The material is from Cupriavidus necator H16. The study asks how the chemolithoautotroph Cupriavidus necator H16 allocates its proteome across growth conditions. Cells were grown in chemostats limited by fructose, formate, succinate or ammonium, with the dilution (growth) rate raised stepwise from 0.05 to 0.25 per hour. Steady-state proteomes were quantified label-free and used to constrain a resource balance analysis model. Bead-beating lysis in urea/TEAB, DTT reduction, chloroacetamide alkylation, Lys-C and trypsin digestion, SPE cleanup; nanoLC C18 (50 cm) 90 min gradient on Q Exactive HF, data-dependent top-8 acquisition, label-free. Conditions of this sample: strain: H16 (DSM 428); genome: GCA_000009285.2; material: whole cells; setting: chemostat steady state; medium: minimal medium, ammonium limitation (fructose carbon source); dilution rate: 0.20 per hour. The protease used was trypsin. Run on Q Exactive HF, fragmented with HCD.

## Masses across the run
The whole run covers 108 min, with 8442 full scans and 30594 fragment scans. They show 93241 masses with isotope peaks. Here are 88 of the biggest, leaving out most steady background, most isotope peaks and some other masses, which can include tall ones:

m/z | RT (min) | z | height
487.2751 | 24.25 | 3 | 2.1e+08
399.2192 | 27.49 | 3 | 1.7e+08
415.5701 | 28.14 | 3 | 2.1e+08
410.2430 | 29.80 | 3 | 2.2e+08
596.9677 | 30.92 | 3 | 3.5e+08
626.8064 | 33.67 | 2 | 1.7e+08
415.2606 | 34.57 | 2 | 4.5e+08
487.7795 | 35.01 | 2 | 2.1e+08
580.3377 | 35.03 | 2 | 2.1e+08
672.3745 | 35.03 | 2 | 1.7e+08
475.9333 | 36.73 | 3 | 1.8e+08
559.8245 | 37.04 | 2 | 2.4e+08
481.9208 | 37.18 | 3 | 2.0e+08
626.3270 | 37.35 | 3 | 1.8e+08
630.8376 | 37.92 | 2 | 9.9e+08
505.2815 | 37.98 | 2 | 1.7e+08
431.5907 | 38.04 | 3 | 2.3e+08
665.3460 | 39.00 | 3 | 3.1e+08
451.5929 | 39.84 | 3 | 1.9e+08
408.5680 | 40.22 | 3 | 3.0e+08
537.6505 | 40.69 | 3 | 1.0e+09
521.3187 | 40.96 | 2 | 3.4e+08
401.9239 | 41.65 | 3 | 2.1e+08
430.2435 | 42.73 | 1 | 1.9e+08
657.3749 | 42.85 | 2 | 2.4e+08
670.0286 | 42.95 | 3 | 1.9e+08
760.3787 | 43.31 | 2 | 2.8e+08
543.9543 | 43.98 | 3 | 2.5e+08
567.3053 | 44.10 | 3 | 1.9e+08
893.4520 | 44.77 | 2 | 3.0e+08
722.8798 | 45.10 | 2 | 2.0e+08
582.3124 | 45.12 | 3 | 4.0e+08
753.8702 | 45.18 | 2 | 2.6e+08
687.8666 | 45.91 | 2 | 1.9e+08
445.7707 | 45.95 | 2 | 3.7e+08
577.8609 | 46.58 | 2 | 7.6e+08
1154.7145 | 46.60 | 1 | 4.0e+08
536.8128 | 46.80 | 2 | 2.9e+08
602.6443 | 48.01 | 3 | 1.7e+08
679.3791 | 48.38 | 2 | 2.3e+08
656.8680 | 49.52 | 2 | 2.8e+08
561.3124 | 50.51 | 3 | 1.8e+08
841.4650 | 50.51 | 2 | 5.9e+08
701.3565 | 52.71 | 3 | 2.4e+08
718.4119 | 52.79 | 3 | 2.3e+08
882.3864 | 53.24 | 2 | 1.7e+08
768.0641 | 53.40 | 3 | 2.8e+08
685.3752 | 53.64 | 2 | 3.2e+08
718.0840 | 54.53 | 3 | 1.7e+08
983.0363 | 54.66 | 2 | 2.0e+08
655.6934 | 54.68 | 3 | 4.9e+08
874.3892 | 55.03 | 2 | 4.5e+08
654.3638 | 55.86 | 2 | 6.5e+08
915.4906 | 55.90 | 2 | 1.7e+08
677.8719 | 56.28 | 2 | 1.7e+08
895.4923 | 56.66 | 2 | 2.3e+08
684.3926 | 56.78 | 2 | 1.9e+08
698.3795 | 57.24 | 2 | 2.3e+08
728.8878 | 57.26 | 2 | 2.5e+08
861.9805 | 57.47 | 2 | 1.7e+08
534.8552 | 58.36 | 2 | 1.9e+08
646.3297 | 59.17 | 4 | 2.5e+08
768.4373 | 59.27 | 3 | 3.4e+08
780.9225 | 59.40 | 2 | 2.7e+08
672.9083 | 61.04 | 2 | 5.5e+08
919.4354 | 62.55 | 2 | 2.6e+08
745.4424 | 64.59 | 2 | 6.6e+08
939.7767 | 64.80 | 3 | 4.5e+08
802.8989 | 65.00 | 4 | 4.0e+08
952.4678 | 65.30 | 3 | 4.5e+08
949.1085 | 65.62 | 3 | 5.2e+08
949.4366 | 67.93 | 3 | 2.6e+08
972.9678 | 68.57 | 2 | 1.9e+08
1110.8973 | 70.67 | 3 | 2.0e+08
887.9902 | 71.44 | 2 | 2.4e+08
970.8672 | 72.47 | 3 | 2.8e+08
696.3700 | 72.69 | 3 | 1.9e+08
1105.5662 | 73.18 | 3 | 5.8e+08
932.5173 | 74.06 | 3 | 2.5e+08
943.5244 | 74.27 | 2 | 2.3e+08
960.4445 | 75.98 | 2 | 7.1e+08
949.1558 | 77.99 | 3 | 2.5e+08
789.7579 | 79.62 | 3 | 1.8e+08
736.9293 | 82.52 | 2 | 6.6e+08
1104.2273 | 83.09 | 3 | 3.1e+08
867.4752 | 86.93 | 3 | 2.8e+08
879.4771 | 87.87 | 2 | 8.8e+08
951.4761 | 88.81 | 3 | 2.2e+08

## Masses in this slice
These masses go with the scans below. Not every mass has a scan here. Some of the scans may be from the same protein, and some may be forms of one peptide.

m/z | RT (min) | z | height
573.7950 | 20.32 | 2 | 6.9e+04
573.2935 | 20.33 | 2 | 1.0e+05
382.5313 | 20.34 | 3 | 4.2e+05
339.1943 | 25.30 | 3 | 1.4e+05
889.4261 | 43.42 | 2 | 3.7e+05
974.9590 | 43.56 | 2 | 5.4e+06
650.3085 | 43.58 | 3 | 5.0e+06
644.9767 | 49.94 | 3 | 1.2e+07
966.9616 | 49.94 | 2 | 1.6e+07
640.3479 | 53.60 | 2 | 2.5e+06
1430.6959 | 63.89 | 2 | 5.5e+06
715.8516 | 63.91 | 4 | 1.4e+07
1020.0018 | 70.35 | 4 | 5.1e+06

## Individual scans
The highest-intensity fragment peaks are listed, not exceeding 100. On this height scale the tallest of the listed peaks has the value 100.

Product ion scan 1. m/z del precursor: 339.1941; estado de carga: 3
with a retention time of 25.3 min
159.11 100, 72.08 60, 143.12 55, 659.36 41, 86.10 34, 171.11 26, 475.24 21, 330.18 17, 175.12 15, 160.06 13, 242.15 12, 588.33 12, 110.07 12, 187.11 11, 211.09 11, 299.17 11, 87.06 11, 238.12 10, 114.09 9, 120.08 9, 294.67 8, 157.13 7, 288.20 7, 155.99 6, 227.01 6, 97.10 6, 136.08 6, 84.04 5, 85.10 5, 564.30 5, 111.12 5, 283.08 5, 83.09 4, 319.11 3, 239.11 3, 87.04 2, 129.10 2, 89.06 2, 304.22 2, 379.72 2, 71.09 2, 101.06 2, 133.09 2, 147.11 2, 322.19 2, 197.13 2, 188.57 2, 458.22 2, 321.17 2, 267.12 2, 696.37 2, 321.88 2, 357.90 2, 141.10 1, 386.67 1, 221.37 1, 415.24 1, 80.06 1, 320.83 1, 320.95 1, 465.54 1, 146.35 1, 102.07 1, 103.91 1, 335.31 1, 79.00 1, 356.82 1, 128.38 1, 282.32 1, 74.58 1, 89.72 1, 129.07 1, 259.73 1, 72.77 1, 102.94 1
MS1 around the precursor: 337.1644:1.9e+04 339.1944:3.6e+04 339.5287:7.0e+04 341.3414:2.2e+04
Labelled peaks: 72.08 is imm(V), 86.10 is imm(L/I), 110.07 is imm(H), 136.08 is imm(Y), 143.12 is int VA-CO, 159.11 is a2, 171.11 is int VA, 175.12 is y1, 187.11 is b2, 238.12 is y3 2+, 242.15 is int AVA, 294.67 is y4 2+, 322.19 is int AIH, 330.18 is y5 2+, 379.72 is y6 2+, 415.24 is y7 2+, 458.22 is y3-NH3, 475.24 is y3, 588.33 is y4, 659.36 is y5
Ranked matches:
  SVAVAIHYR, 0.99
From: Trehalose 6-phosphate phosphatase (otsB, Q0KEJ3)

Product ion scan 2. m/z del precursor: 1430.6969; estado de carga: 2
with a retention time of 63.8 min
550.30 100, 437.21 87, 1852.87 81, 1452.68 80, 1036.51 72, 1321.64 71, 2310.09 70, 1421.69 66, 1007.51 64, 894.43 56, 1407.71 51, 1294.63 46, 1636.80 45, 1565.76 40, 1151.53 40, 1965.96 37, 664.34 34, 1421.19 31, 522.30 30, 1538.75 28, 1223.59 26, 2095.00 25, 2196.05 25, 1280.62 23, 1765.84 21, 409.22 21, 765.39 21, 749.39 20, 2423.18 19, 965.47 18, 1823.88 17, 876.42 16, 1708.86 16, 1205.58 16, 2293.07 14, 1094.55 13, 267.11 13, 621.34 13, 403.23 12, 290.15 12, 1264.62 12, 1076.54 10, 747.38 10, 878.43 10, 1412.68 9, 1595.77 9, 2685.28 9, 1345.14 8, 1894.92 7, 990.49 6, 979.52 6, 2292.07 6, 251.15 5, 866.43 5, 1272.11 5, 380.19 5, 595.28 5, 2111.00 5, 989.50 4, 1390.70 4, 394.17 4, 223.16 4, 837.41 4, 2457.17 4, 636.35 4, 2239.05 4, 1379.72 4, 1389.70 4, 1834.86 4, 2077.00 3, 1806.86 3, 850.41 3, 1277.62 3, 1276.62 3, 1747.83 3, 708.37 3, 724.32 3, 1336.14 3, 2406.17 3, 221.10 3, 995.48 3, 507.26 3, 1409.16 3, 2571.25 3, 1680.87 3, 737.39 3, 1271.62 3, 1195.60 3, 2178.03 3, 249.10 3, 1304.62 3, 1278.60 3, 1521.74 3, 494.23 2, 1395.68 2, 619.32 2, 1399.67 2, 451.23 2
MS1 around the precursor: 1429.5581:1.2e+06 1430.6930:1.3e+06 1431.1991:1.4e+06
Labelled peaks: 223.16 is int HI-CO, 249.10 is int EH-H2O, 251.15 is int HI, 267.11 is int EH, 290.15 is y2, 380.19 is int EHI, 403.23 is y3, 409.22 is a4, 437.21 is b4, 494.23 is int EHIN, 522.30 is a5, 550.30 is b5, 621.34 is y5, 636.35 is a6, 664.34 is b6, 737.39 is a7, 747.38 is b7-H2O, 749.39 is y6, 765.39 is b7, 866.43 is a8, 876.42 is b8-H2O, 878.43 is y7, 894.43 is b8, 965.47 is y8, 979.52 is a9, 989.50 is b9-H2O, 990.49 is b9-NH3, 1007.51 is b9, 1036.51 is y9, 1076.54 is b10-H2O, 1094.55 is b10, 1151.53 is y10, 1195.60 is a11, 1205.58 is b11-H2O, 1223.59 is b11, 1264.62 is y11, 1271.62 is y23-H2O 2+, 1272.11 is y23-NH3 2+, 1276.62 is b12-H2O, 1277.62 is b12-H2O iso1, 1280.62 is y23 2+, 1294.63 is b12, 1304.62 is y12-NH3, 1321.64 is y12, 1336.14 is y24-H2O 2+, 1345.14 is y24 2+, 1379.72 is a13, 1389.70 is b13-H2O, 1390.70 is b13-NH3, 1407.71 is b13, 1421.19 is precursor-H2O 2+, 1421.69 is precursor-NH3 2+, 1452.68 is y13, 1521.74 is b14-NH3, 1538.75 is b14, 1565.76 is y14, 1595.77 is b15, 1636.80 is y15, 1680.87 is a16, 1708.86 is b16, 1747.83 is y16-H2O, 1765.84 is y16, 1806.86 is b17-NH3, 1823.88 is b17, 1834.86 is y17-H2O, 1852.87 is y17, 1894.92 is b18, 1965.96 is y18, 2077.00 is y19-H2O, 2095.00 is y19, 2111.00 is b20, 2178.03 is y20-H2O, 2196.05 is y20, 2239.05 is b21, 2292.07 is b22-H2O, 2293.07 is b22-NH3, 2310.09 is b22, 2423.18 is y22, 2457.17 is b23, 2685.28 is b25
Ranked matches:
  AVEHINTEISEAIMGLDASEQAFLDR picked at isotope +1, 0.99
From: Enolase (eno, Q0KCE2)

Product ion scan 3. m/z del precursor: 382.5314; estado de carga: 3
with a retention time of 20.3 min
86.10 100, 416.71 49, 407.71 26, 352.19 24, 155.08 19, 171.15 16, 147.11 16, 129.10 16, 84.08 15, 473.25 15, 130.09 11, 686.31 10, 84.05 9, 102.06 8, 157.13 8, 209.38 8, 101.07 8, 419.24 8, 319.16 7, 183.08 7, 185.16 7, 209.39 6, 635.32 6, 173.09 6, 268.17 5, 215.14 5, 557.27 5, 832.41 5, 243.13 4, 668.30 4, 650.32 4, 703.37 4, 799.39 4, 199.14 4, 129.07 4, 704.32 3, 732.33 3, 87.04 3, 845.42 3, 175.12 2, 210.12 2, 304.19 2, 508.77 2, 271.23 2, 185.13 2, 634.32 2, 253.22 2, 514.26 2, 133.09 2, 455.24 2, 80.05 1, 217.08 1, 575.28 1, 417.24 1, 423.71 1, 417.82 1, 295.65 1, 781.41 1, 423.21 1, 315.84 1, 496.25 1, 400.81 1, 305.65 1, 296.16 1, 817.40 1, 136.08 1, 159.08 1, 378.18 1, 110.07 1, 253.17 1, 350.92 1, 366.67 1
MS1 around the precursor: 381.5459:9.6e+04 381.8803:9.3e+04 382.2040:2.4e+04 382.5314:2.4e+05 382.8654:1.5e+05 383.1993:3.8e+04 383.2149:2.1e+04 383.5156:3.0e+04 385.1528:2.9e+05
Labelled peaks: 84.05 is imm(E-H2O), 84.08 is imm(K-NH3), 86.10 is imm(L/I), 102.06 is a1, 129.10 is y1-H2O, 130.09 is y1-NH3, 147.11 is y1, 157.13 is int AI-CO, 173.09 is a2, 183.08 is b2-H2O, 185.13 is int AI, 215.14 is int IE-CO, 243.13 is int IE, 295.65 is y5 2+, 296.16 is b3-H2O, 315.84 is y8 3+, 319.16 is y3, 352.19 is y6 2+, 407.71 is y7-H2O 2+, 416.71 is y7 2+, 473.25 is y8 2+, 508.77 is y9 2+, 514.26 is int ELRD, 703.37 is y6, 832.41 is y7
Ranked matches:
  EAIELRDGDK, 0.98
From: Enolase (eno, Q0KCE2)

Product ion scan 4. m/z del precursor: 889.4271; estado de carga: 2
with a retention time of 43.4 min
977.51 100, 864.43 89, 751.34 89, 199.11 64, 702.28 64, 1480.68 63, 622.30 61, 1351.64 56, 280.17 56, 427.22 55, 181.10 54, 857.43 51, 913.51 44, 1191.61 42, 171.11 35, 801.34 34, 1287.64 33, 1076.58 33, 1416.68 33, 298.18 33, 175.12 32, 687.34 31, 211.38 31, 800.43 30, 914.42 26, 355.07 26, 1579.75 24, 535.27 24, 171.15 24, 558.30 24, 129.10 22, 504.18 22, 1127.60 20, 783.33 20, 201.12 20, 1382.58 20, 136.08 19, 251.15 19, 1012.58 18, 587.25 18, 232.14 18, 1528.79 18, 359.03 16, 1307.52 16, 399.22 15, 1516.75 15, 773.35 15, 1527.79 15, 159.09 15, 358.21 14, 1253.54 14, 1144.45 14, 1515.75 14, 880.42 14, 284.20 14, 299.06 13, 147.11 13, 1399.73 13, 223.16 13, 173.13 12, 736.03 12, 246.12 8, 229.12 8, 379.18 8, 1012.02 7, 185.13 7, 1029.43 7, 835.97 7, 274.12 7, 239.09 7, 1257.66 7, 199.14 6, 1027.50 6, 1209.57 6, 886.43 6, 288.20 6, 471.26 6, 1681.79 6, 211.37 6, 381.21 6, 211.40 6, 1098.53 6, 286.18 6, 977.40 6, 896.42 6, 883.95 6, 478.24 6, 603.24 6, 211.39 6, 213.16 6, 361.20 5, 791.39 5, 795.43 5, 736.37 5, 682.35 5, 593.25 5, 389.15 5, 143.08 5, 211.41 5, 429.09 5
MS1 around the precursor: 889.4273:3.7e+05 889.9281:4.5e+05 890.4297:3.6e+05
Labelled peaks: 171.11 is a2, 173.13 is int TV-CO, 175.12 is y1, 181.10 is b2-H2O, 199.11 is b2, 201.12 is int TV, 213.16 is int VL, 229.12 is int VE, 232.14 is y2, 280.17 is b3-H2O, 298.18 is b3, 379.18 is y3, 389.15 is int VEC[Carbamidomethyl], 399.22 is a4, 427.22 is b4, 471.26 is y5-CH4SO, 478.24 is y4, 504.18 is int VEC[Carbamidomethyl]D, 535.27 is y5, 558.30 is y6-CH4SO, 587.25 is b5, 622.30 is y6, 687.34 is y7-CH4SO, 702.28 is b6, 751.34 is y7, 773.35 is a7, 783.33 is b7-H2O, 800.43 is y8-CH4SO, 801.34 is b7, 857.43 is precursor-CH4SO 2+, 864.43 is y8, 880.42 is precursor-H2O 2+, 886.43 is a8, 896.42 is b8-H2O, 913.51 is y9-CH4SO, 914.42 is b8, 977.51 is y9, 1012.58 is y10-CH4SO, 1027.50 is b9, 1076.58 is y10, 1127.60 is y11-CH4SO, 1191.61 is y11, 1287.64 is y12-CH4SO, 1351.64 is y12, 1416.68 is y13-CH4SO, 1480.68 is y13, 1515.75 is y14-CH4SO, 1516.75 is y14-CH4SO iso1, 1579.75 is y14
Ranked matches:
  PTVEC[Carbamidomethyl]DVLLESGVM[Oxidation]GR, 0.99
From: Enolase (eno, Q0KCE2)

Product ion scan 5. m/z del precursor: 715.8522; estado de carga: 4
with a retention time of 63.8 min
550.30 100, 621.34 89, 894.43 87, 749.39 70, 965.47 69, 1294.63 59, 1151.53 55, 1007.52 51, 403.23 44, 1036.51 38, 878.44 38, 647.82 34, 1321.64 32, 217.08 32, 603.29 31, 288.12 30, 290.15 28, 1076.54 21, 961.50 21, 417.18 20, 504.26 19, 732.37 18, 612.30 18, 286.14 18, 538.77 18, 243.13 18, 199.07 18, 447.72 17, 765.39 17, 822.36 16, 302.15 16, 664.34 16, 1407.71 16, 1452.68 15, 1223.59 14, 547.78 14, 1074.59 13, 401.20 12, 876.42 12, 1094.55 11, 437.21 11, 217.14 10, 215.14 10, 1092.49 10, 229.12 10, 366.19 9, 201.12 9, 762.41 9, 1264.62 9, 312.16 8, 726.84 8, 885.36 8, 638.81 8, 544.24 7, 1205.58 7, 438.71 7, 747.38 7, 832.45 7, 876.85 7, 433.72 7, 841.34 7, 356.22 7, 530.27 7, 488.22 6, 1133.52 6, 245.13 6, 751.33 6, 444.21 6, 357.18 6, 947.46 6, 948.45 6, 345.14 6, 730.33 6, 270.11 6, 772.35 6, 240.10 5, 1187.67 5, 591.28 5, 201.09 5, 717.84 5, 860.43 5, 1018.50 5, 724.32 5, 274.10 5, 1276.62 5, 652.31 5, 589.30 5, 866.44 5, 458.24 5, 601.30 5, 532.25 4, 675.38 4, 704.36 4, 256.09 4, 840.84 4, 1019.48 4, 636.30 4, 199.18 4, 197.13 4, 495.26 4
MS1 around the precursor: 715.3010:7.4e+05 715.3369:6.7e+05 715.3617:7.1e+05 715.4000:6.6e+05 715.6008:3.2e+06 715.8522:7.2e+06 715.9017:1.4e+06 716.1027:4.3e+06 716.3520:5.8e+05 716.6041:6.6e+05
Labelled peaks: 199.07 is int SE-H2O, 201.09 is int EA, 201.12 is int IS, 215.14 is int EI-CO, 217.08 is int SE, 217.14 is int IM-CO, 229.12 is int VE, 243.13 is int EI, 245.13 is int IM, 256.09 is int DAS-H2O, 270.11 is int SEA-H2O, 274.10 is int DAS, 286.14 is int GLD, 288.12 is int SEA, 290.15 is y2, 302.15 is int IMG, 345.14 is int NTE, 357.18 is int GLDA, 366.19 is y6-H2O 2+, 401.20 is int ISEA, 403.23 is y3, 417.18 is int MGLD, 437.21 is b4, 438.71 is b8-H2O 2+, 447.72 is b8 2+, 495.26 is b9-H2O 2+, 504.26 is b9 2+, 538.77 is b10-H2O 2+, 547.78 is b10 2+, 550.30 is b5, 603.29 is b11-H2O 2+, 612.30 is b11 2+, 621.34 is y5, 638.81 is b12-H2O 2+, 647.82 is b12 2+, 652.31 is y12-H2O 2+, 664.34 is b6, 704.36 is b13 2+, 717.84 is y13-H2O 2+, 726.84 is y13 2+, 732.37 is y6-NH3, 747.38 is b7-H2O, 749.39 is y6, 765.39 is b7, 860.43 is y7-H2O, 866.44 is a8, 876.42 is b8-H2O, 878.44 is y7, 894.43 is b8, 947.46 is y8-H2O, 948.45 is y8-NH3, 965.47 is y8, 1007.52 is b9, 1018.50 is y9-H2O, 1019.48 is y9-NH3, 1036.51 is y9, 1076.54 is b10-H2O, 1094.55 is b10, 1133.52 is y10-H2O, 1151.53 is y10, 1205.58 is b11-H2O, 1223.59 is b11, 1264.62 is y11, 1276.62 is b12-H2O, 1294.63 is b12, 1321.64 is y12, 1407.71 is b13, 1452.68 is y13
Ranked matches:
  AVEHINTEISEAIMGLDASEQAFLDR picked at isotope +1, 0.99
From: Enolase (eno, Q0KCE2)

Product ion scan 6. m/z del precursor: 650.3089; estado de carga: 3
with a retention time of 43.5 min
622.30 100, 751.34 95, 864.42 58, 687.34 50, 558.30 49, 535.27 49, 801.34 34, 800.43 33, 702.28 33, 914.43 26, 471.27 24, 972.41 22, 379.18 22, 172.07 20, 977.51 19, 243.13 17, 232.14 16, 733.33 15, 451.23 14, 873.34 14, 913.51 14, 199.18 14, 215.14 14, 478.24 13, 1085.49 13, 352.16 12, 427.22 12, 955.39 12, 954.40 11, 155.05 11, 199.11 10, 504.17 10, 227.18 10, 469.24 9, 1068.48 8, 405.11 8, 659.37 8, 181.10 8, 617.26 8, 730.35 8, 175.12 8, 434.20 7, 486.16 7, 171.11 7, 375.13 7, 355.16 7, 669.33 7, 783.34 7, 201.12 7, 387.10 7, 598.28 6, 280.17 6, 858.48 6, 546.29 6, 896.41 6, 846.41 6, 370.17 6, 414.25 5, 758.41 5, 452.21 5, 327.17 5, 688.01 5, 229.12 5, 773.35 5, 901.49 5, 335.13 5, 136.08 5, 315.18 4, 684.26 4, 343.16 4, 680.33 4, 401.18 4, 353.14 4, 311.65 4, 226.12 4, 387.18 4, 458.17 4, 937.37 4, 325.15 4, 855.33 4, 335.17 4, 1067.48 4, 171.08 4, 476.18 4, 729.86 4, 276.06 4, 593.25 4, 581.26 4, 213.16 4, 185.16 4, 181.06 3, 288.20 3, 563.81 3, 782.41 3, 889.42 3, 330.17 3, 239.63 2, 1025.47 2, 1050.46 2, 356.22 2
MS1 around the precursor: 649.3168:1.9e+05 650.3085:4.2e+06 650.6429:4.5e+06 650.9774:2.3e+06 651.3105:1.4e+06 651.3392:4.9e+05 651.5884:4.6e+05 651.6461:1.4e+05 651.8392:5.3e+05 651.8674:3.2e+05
Relative to scan 4, this peptide measures about 171.07 Da heavier. Shared peaks include scan 4's y2, y3, y4, y5, y6, y7, y8 and y9. Moved by the same mass: scan 4's b2 to 370.17 (b4 here), b3 to 469.24 (b5 here), b4 to 598.28 (b6 here), b6 to 873.34 (b8 here), b7 to 972.41 (b9 here).
Labelled peaks: 155.05 is b2-NH3, 171.11 is int PT-CO, 172.07 is b2, 175.12 is y1, 181.10 is int PT-H2O, 185.16 is int VL-CO, 199.11 is int PT, 199.18 is int LL-CO, 201.12 is int TV, 213.16 is int VL, 215.14 is int LE-CO, 227.18 is int LL, 229.12 is int VE, 232.14 is y2, 239.63 is y4 2+, 243.13 is int LE, 276.06 is int C[Carbamidomethyl]D, 311.65 is y6 2+, 315.18 is y3-CH4SO, 330.17 is int TVE, 352.16 is b4-H2O, 353.14 is b4-NH3, 356.22 is int LLE, 370.17 is b4, 375.13 is int C[Carbamidomethyl]DV, 379.18 is y3, 387.10 is int EC[Carbamidomethyl]D-H2O, 405.11 is int EC[Carbamidomethyl]D, 414.25 is y4-CH4SO, 427.22 is int PTVE, 451.23 is b5-H2O, 452.21 is b5-NH3, 469.24 is b5, 471.27 is y5-CH4SO, 478.24 is y4, 504.17 is int VEC[Carbamidomethyl]D, 535.27 is y5, 558.30 is y6-CH4SO, 581.26 is b6-NH3, 598.28 is b6, 622.30 is y6, 687.34 is y7-CH4SO, 702.28 is int PTVEC[Carbamidomethyl]D, 733.33 is y7-H2O, 751.34 is y7, 800.43 is y8-CH4SO, 846.41 is y8-H2O, 855.33 is b8-H2O, 864.42 is y8, 873.34 is b8, 889.42 is y16 2+, 913.51 is y9-CH4SO, 954.40 is b9-H2O, 955.39 is b9-NH3, 972.41 is b9, 977.51 is y9, 1067.48 is b10-H2O, 1068.48 is b10-NH3, 1085.49 is b10
Ranked matches:
  GNPTVEC[Carbamidomethyl]DVLLESGVM[Oxidation]GR, 0.99
From: Enolase (eno, Q0KCE2)

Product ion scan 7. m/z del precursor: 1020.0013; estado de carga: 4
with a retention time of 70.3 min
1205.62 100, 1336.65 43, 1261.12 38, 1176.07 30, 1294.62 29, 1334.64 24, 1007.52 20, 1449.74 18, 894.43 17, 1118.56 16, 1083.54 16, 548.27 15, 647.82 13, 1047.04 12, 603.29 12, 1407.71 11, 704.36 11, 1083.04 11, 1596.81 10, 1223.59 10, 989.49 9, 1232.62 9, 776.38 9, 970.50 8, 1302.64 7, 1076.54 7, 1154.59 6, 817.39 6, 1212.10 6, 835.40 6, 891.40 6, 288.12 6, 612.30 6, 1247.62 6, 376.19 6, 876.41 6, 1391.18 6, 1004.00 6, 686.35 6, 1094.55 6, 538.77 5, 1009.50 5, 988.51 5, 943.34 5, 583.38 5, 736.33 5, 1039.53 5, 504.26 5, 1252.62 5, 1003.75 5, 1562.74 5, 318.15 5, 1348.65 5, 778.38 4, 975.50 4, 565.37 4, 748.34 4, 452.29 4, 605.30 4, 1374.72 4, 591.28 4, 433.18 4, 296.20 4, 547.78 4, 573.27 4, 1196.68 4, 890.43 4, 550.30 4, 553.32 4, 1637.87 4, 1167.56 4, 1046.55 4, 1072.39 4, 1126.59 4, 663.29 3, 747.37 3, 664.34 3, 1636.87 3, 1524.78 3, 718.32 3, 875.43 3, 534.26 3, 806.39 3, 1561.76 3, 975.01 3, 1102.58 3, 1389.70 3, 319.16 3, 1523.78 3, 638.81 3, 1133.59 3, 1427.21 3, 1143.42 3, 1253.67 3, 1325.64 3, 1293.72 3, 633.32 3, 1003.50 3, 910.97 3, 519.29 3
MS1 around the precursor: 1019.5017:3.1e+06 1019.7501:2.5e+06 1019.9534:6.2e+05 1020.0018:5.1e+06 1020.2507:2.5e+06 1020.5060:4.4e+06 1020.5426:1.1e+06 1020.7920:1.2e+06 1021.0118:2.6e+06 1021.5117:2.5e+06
Labelled peaks: 288.12 is int SEA, 318.15 is int IM[Oxidation]G, 376.19 is int FLD, 433.18 is int M[Oxidation]GLD, 504.26 is b9 2+, 538.77 is b10-H2O 2+, 547.78 is b10 2+, 548.27 is y5, 603.29 is b11-H2O 2+, 612.30 is b11 2+, 638.81 is b12-H2O 2+, 647.82 is b12 2+, 663.29 is y6, 664.34 is b6, 704.36 is b13 2+, 776.38 is y7, 806.39 is b15 2+, 894.43 is b8, 910.97 is y16 2+, 975.01 is y17 2+, 975.50 is y17 2+ iso1, 1003.50 is precursor-CH4SO 4+, 1003.75 is precursor-CH4SO 4+ iso1, 1004.00 is precursor-CH4SO 4+ iso2, 1007.52 is b9, 1039.53 is y18 2+, 1076.54 is b10-H2O, 1083.04 is y19 2+, 1083.54 is y19 2+ iso1, 1094.55 is b10, 1118.56 is y20 2+, 1167.56 is y21-NH3 2+, 1176.07 is y21 2+, 1223.59 is b11, 1232.62 is y22 2+, 1252.62 is y23-NH3 2+, 1261.12 is y23 2+, 1294.62 is b12, 1302.64 is y24-CH4SO 2+, 1325.64 is y24-H2O 2+, 1334.64 is y24 2+, 1374.72 is y12, 1389.70 is b13-H2O, 1391.18 is y25 2+, 1407.71 is b13
Ranked matches:
  AVEHINTEISEAIM[Oxidation]GLDASEQAFLDRTLIDLDGTENK picked at isotope +2, 0.99
From: Enolase (eno, Q0KCE2)

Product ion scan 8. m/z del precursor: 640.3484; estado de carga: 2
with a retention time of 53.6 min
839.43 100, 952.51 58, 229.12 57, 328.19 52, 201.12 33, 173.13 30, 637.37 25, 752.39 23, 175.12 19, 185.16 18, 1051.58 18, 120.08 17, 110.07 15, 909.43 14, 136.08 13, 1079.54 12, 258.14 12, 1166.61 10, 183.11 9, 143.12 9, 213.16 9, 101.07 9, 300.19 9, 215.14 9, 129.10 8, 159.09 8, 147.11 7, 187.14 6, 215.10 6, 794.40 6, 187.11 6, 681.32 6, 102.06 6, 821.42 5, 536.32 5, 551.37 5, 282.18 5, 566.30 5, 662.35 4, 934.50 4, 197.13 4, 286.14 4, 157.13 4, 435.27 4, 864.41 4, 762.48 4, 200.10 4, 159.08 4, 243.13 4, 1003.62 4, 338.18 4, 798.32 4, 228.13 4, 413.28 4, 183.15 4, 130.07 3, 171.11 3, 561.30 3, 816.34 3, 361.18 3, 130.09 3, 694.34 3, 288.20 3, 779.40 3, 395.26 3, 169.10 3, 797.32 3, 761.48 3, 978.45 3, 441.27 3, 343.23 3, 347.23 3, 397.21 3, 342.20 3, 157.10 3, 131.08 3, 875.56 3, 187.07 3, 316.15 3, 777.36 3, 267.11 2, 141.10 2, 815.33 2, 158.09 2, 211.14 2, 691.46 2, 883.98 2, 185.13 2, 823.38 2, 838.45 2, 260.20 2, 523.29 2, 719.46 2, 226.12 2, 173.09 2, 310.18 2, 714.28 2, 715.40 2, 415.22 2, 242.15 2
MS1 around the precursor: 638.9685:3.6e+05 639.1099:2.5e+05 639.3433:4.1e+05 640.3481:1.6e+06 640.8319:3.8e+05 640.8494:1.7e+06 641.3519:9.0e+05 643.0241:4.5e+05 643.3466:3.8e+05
Labelled peaks: 101.07 is imm(Q), 102.06 is imm(E), 110.07 is imm(H), 158.09 is y1-NH3, 175.12 is y1, 185.16 is a2, 213.16 is b2, 300.19 is a3, 310.18 is b3-H2O, 328.19 is b3, 413.28 is a4, 441.27 is b4, 821.42 is b7, 839.43 is y6, 934.50 is y7-H2O, 952.51 is y7, 1166.61 is y9
Ranked matches:
  LVDLNHERQR, 0.95
From: Replication restart protein PriA (priA, Q0K5N2)
Likely co-fragmented peptide: SLGIDIDLDRY, charge 2, m/z 640.33; its peaks: 201.12 is b2, 258.14 is b3, 338.18 is y2, 566.30 is y4, 681.32 is y5, 794.40 is y6, 909.43 is y7, 1079.54 is y9

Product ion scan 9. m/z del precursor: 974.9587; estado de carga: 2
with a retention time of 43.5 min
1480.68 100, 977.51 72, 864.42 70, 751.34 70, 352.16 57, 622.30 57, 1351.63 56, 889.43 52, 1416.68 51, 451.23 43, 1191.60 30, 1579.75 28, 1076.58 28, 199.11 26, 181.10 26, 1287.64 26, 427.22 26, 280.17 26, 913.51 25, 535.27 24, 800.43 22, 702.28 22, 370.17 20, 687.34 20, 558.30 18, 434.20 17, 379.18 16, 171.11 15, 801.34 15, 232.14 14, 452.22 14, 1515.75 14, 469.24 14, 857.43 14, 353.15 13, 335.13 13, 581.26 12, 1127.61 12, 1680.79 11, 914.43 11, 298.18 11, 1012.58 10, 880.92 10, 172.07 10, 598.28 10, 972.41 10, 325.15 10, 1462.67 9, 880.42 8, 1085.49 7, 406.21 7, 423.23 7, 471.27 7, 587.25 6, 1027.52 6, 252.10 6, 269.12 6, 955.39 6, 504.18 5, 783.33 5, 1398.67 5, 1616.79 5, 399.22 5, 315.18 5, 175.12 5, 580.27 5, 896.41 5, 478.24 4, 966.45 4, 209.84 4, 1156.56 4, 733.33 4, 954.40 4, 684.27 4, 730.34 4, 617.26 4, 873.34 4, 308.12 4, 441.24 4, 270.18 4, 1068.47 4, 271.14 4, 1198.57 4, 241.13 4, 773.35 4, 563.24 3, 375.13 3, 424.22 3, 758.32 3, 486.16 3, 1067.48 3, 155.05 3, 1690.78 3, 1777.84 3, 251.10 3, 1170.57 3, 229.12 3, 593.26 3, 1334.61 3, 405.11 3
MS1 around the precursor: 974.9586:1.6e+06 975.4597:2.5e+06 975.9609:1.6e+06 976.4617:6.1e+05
The same neutral mass as scan 6, in a different charge state and at about the same time. The peaks in common include scan 6's y3, y4, y5, y6, y7, y8, y9 and y16 2+.
Labelled peaks: 155.05 is b2-NH3, 171.11 is int PT-CO, 172.07 is b2, 175.12 is y1, 181.10 is int PT-H2O, 199.11 is int PT, 229.12 is int VE, 232.14 is y2, 241.13 is a3, 252.10 is b3-NH3, 269.12 is b3, 280.17 is int PTV-H2O, 298.18 is int PTV, 315.18 is y3-CH4SO, 352.16 is b4-H2O, 353.15 is b4-NH3, 370.17 is b4, 375.13 is int C[Carbamidomethyl]DV, 379.18 is y3, 405.11 is int EC[Carbamidomethyl]D, 427.22 is int PTVE, 441.24 is a5, 451.23 is b5-H2O, 452.22 is b5-NH3, 469.24 is b5, 471.27 is y5-CH4SO, 478.24 is y4, 504.18 is int VEC[Carbamidomethyl]D, 535.27 is y5, 558.30 is y6-CH4SO, 580.27 is b6-H2O, 581.26 is b6-NH3, 587.25 is int PTVEC[Carbamidomethyl], 598.28 is b6, 622.30 is y6, 687.34 is y7-CH4SO, 702.28 is int PTVEC[Carbamidomethyl]D, 733.33 is y7-H2O, 751.34 is y7, 758.32 is b7, 800.43 is y8-CH4SO, 857.43 is y16-CH4SO 2+, 864.42 is y8, 873.34 is b8, 880.42 is y16-H2O 2+, 880.92 is y16-NH3 2+, 889.43 is y16 2+, 913.51 is y9-CH4SO, 954.40 is b9-H2O, 955.39 is b9-NH3, 966.45 is precursor-NH3 2+, 972.41 is b9, 977.51 is y9, 1012.58 is y10-CH4SO, 1067.48 is b10-H2O, 1068.47 is b10-NH3, 1076.58 is y10, 1085.49 is b10, 1127.61 is y11-CH4SO, 1170.57 is a11, 1191.60 is y11, 1198.57 is b11, 1287.64 is y12-CH4SO, 1334.61 is y12-NH3, 1351.63 is y12, 1416.68 is y13-CH4SO, 1462.67 is y13-H2O, 1480.68 is y13, 1515.75 is y14-CH4SO, 1579.75 is y14, 1616.79 is y15-CH4SO, 1680.79 is y15, 1777.84 is y16
Ranked matches:
  GNPTVEC[Carbamidomethyl]DVLLESGVM[Oxidation]GR, 0.99
From: Enolase (eno, Q0KCE2)

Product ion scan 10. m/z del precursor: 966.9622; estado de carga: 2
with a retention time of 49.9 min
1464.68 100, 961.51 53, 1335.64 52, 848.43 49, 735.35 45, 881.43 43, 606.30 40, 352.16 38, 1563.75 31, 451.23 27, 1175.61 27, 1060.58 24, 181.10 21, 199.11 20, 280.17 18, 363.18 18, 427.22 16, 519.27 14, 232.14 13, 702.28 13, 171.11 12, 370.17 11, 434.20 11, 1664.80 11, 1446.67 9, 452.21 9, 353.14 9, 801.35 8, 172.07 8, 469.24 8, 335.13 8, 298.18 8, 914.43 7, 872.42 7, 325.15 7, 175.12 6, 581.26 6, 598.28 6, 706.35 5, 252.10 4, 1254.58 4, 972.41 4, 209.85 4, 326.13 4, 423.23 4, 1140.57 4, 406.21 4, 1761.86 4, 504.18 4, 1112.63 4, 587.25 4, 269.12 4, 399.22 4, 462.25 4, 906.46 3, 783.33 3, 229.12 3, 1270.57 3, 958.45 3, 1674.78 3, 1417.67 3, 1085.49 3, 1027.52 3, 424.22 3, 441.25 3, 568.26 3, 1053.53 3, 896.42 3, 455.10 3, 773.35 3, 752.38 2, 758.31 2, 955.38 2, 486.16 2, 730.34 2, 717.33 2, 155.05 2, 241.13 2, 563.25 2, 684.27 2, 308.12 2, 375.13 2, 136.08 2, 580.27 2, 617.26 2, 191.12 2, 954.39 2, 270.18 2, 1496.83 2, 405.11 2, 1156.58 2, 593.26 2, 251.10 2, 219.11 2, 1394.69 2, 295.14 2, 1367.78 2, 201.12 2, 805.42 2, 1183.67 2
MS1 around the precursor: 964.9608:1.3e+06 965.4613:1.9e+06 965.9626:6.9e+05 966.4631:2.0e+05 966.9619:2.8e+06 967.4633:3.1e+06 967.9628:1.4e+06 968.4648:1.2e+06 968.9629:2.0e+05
Against scan 9, the neutral mass is about 15.99 Da lighter. The peaks in common include scan 9's b4, b5, b6, b7, b9, b10, y1 and y2. Moved by the same mass: scan 9's y3 to 363.18, y4 to 462.25, y5 to 519.27, y6 to 606.30, y7 to 735.35.
Labelled peaks: 155.05 is b2-NH3, 171.11 is int PT-CO, 172.07 is b2, 175.12 is y1, 181.10 is int PT-H2O, 199.11 is int PT, 201.12 is int TV, 229.12 is int VE, 232.14 is y2, 241.13 is a3, 252.10 is b3-NH3, 269.12 is b3, 280.17 is int PTV-H2O, 298.18 is int PTV, 352.16 is b4-H2O, 353.14 is b4-NH3, 363.18 is y3, 370.17 is b4, 375.13 is int C[Carbamidomethyl]DV, 405.11 is int EC[Carbamidomethyl]D, 427.22 is int PTVE, 441.25 is a5, 451.23 is b5-H2O, 452.21 is b5-NH3, 462.25 is y4, 469.24 is b5, 504.18 is int VEC[Carbamidomethyl]D, 519.27 is y5, 580.27 is b6-H2O, 581.26 is b6-NH3, 587.25 is int PTVEC[Carbamidomethyl], 598.28 is b6, 606.30 is y6, 702.28 is int PTVEC[Carbamidomethyl]D, 717.33 is y7-H2O, 735.35 is y7, 758.31 is b7, 848.43 is y8, 872.42 is y16-H2O 2+, 881.43 is y16 2+, 954.39 is b9-H2O, 955.38 is b9-NH3, 958.45 is precursor-NH3 2+, 961.51 is y9, 972.41 is b9, 1060.58 is y10, 1085.49 is b10, 1175.61 is y11, 1335.64 is y12, 1446.67 is y13-H2O, 1464.68 is y13, 1563.75 is y14, 1664.80 is y15, 1761.86 is y16
Ranked matches:
  GNPTVEC[Carbamidomethyl]DVLLESGVMGR, 0.99
From: Enolase (eno, Q0KCE2)

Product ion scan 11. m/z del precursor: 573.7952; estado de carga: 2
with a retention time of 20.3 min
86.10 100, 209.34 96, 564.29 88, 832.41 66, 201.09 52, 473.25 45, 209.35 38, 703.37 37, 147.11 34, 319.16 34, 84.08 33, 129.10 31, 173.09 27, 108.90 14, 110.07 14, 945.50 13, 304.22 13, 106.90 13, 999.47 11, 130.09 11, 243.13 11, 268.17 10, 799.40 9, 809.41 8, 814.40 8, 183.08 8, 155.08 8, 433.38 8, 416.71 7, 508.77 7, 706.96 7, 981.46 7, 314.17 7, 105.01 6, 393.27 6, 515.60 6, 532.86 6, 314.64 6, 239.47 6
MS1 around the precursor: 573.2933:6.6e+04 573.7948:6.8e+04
Labelled peaks: 84.08 is imm(K-NH3), 86.10 is imm(L/I), 129.10 is y1-H2O, 130.09 is y1-NH3, 147.11 is y1, 173.09 is a2, 183.08 is b2-H2O, 201.09 is b2, 243.13 is int IE, 314.17 is b3, 319.16 is y3, 416.71 is y7 2+, 473.25 is y8 2+, 508.77 is y9 2+, 564.29 is precursor-H2O 2+, 703.37 is y6, 809.41 is b7-H2O, 814.40 is y7-H2O, 832.41 is y7, 945.50 is y8, 981.46 is b9-H2O, 999.47 is b9
Ranked matches:
  EAIELRDGDK picked at isotope +1, 0.98
From: Enolase (eno, Q0KCE2)

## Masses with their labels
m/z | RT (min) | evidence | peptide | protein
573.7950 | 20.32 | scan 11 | EAIELRDGDK picked at isotope +1 | eno
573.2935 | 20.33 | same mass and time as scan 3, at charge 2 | EAIELRDGDK | eno
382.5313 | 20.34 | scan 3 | EAIELRDGDK | eno
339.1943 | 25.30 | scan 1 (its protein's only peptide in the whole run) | SVAVAIHYR | otsB (rests on one peptide)
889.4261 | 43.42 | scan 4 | PTVEC[Carbamidomethyl]DVLLESGVM[Oxidation]GR | eno
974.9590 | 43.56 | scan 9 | GNPTVEC[Carbamidomethyl]DVLLESGVM[Oxidation]GR | eno
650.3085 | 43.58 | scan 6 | GNPTVEC[Carbamidomethyl]DVLLESGVM[Oxidation]GR | eno
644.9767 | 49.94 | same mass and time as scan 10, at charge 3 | GNPTVEC[Carbamidomethyl]DVLLESGVMGR | eno
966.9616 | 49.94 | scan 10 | GNPTVEC[Carbamidomethyl]DVLLESGVMGR | eno
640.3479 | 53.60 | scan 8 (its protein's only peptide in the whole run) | LVDLNHERQR | priA (rests on one peptide)
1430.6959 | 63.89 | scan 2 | AVEHINTEISEAIMGLDASEQAFLDR picked at isotope +1 | eno
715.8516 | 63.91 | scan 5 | AVEHINTEISEAIMGLDASEQAFLDR picked at isotope +1 | eno
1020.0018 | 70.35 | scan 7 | AVEHINTEISEAIM[Oxidation]GLDASEQAFLDRTLIDLDGTENK picked at isotope +2 | eno

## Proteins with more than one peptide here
- Scans 2, 3, 4, 5, 6, 7, 9, 10 and 11: 5 peptides of Enolase (eno, Q0KCE2). These scans cover residues 17-34, 47-56 and 67-103 of its 429 residues.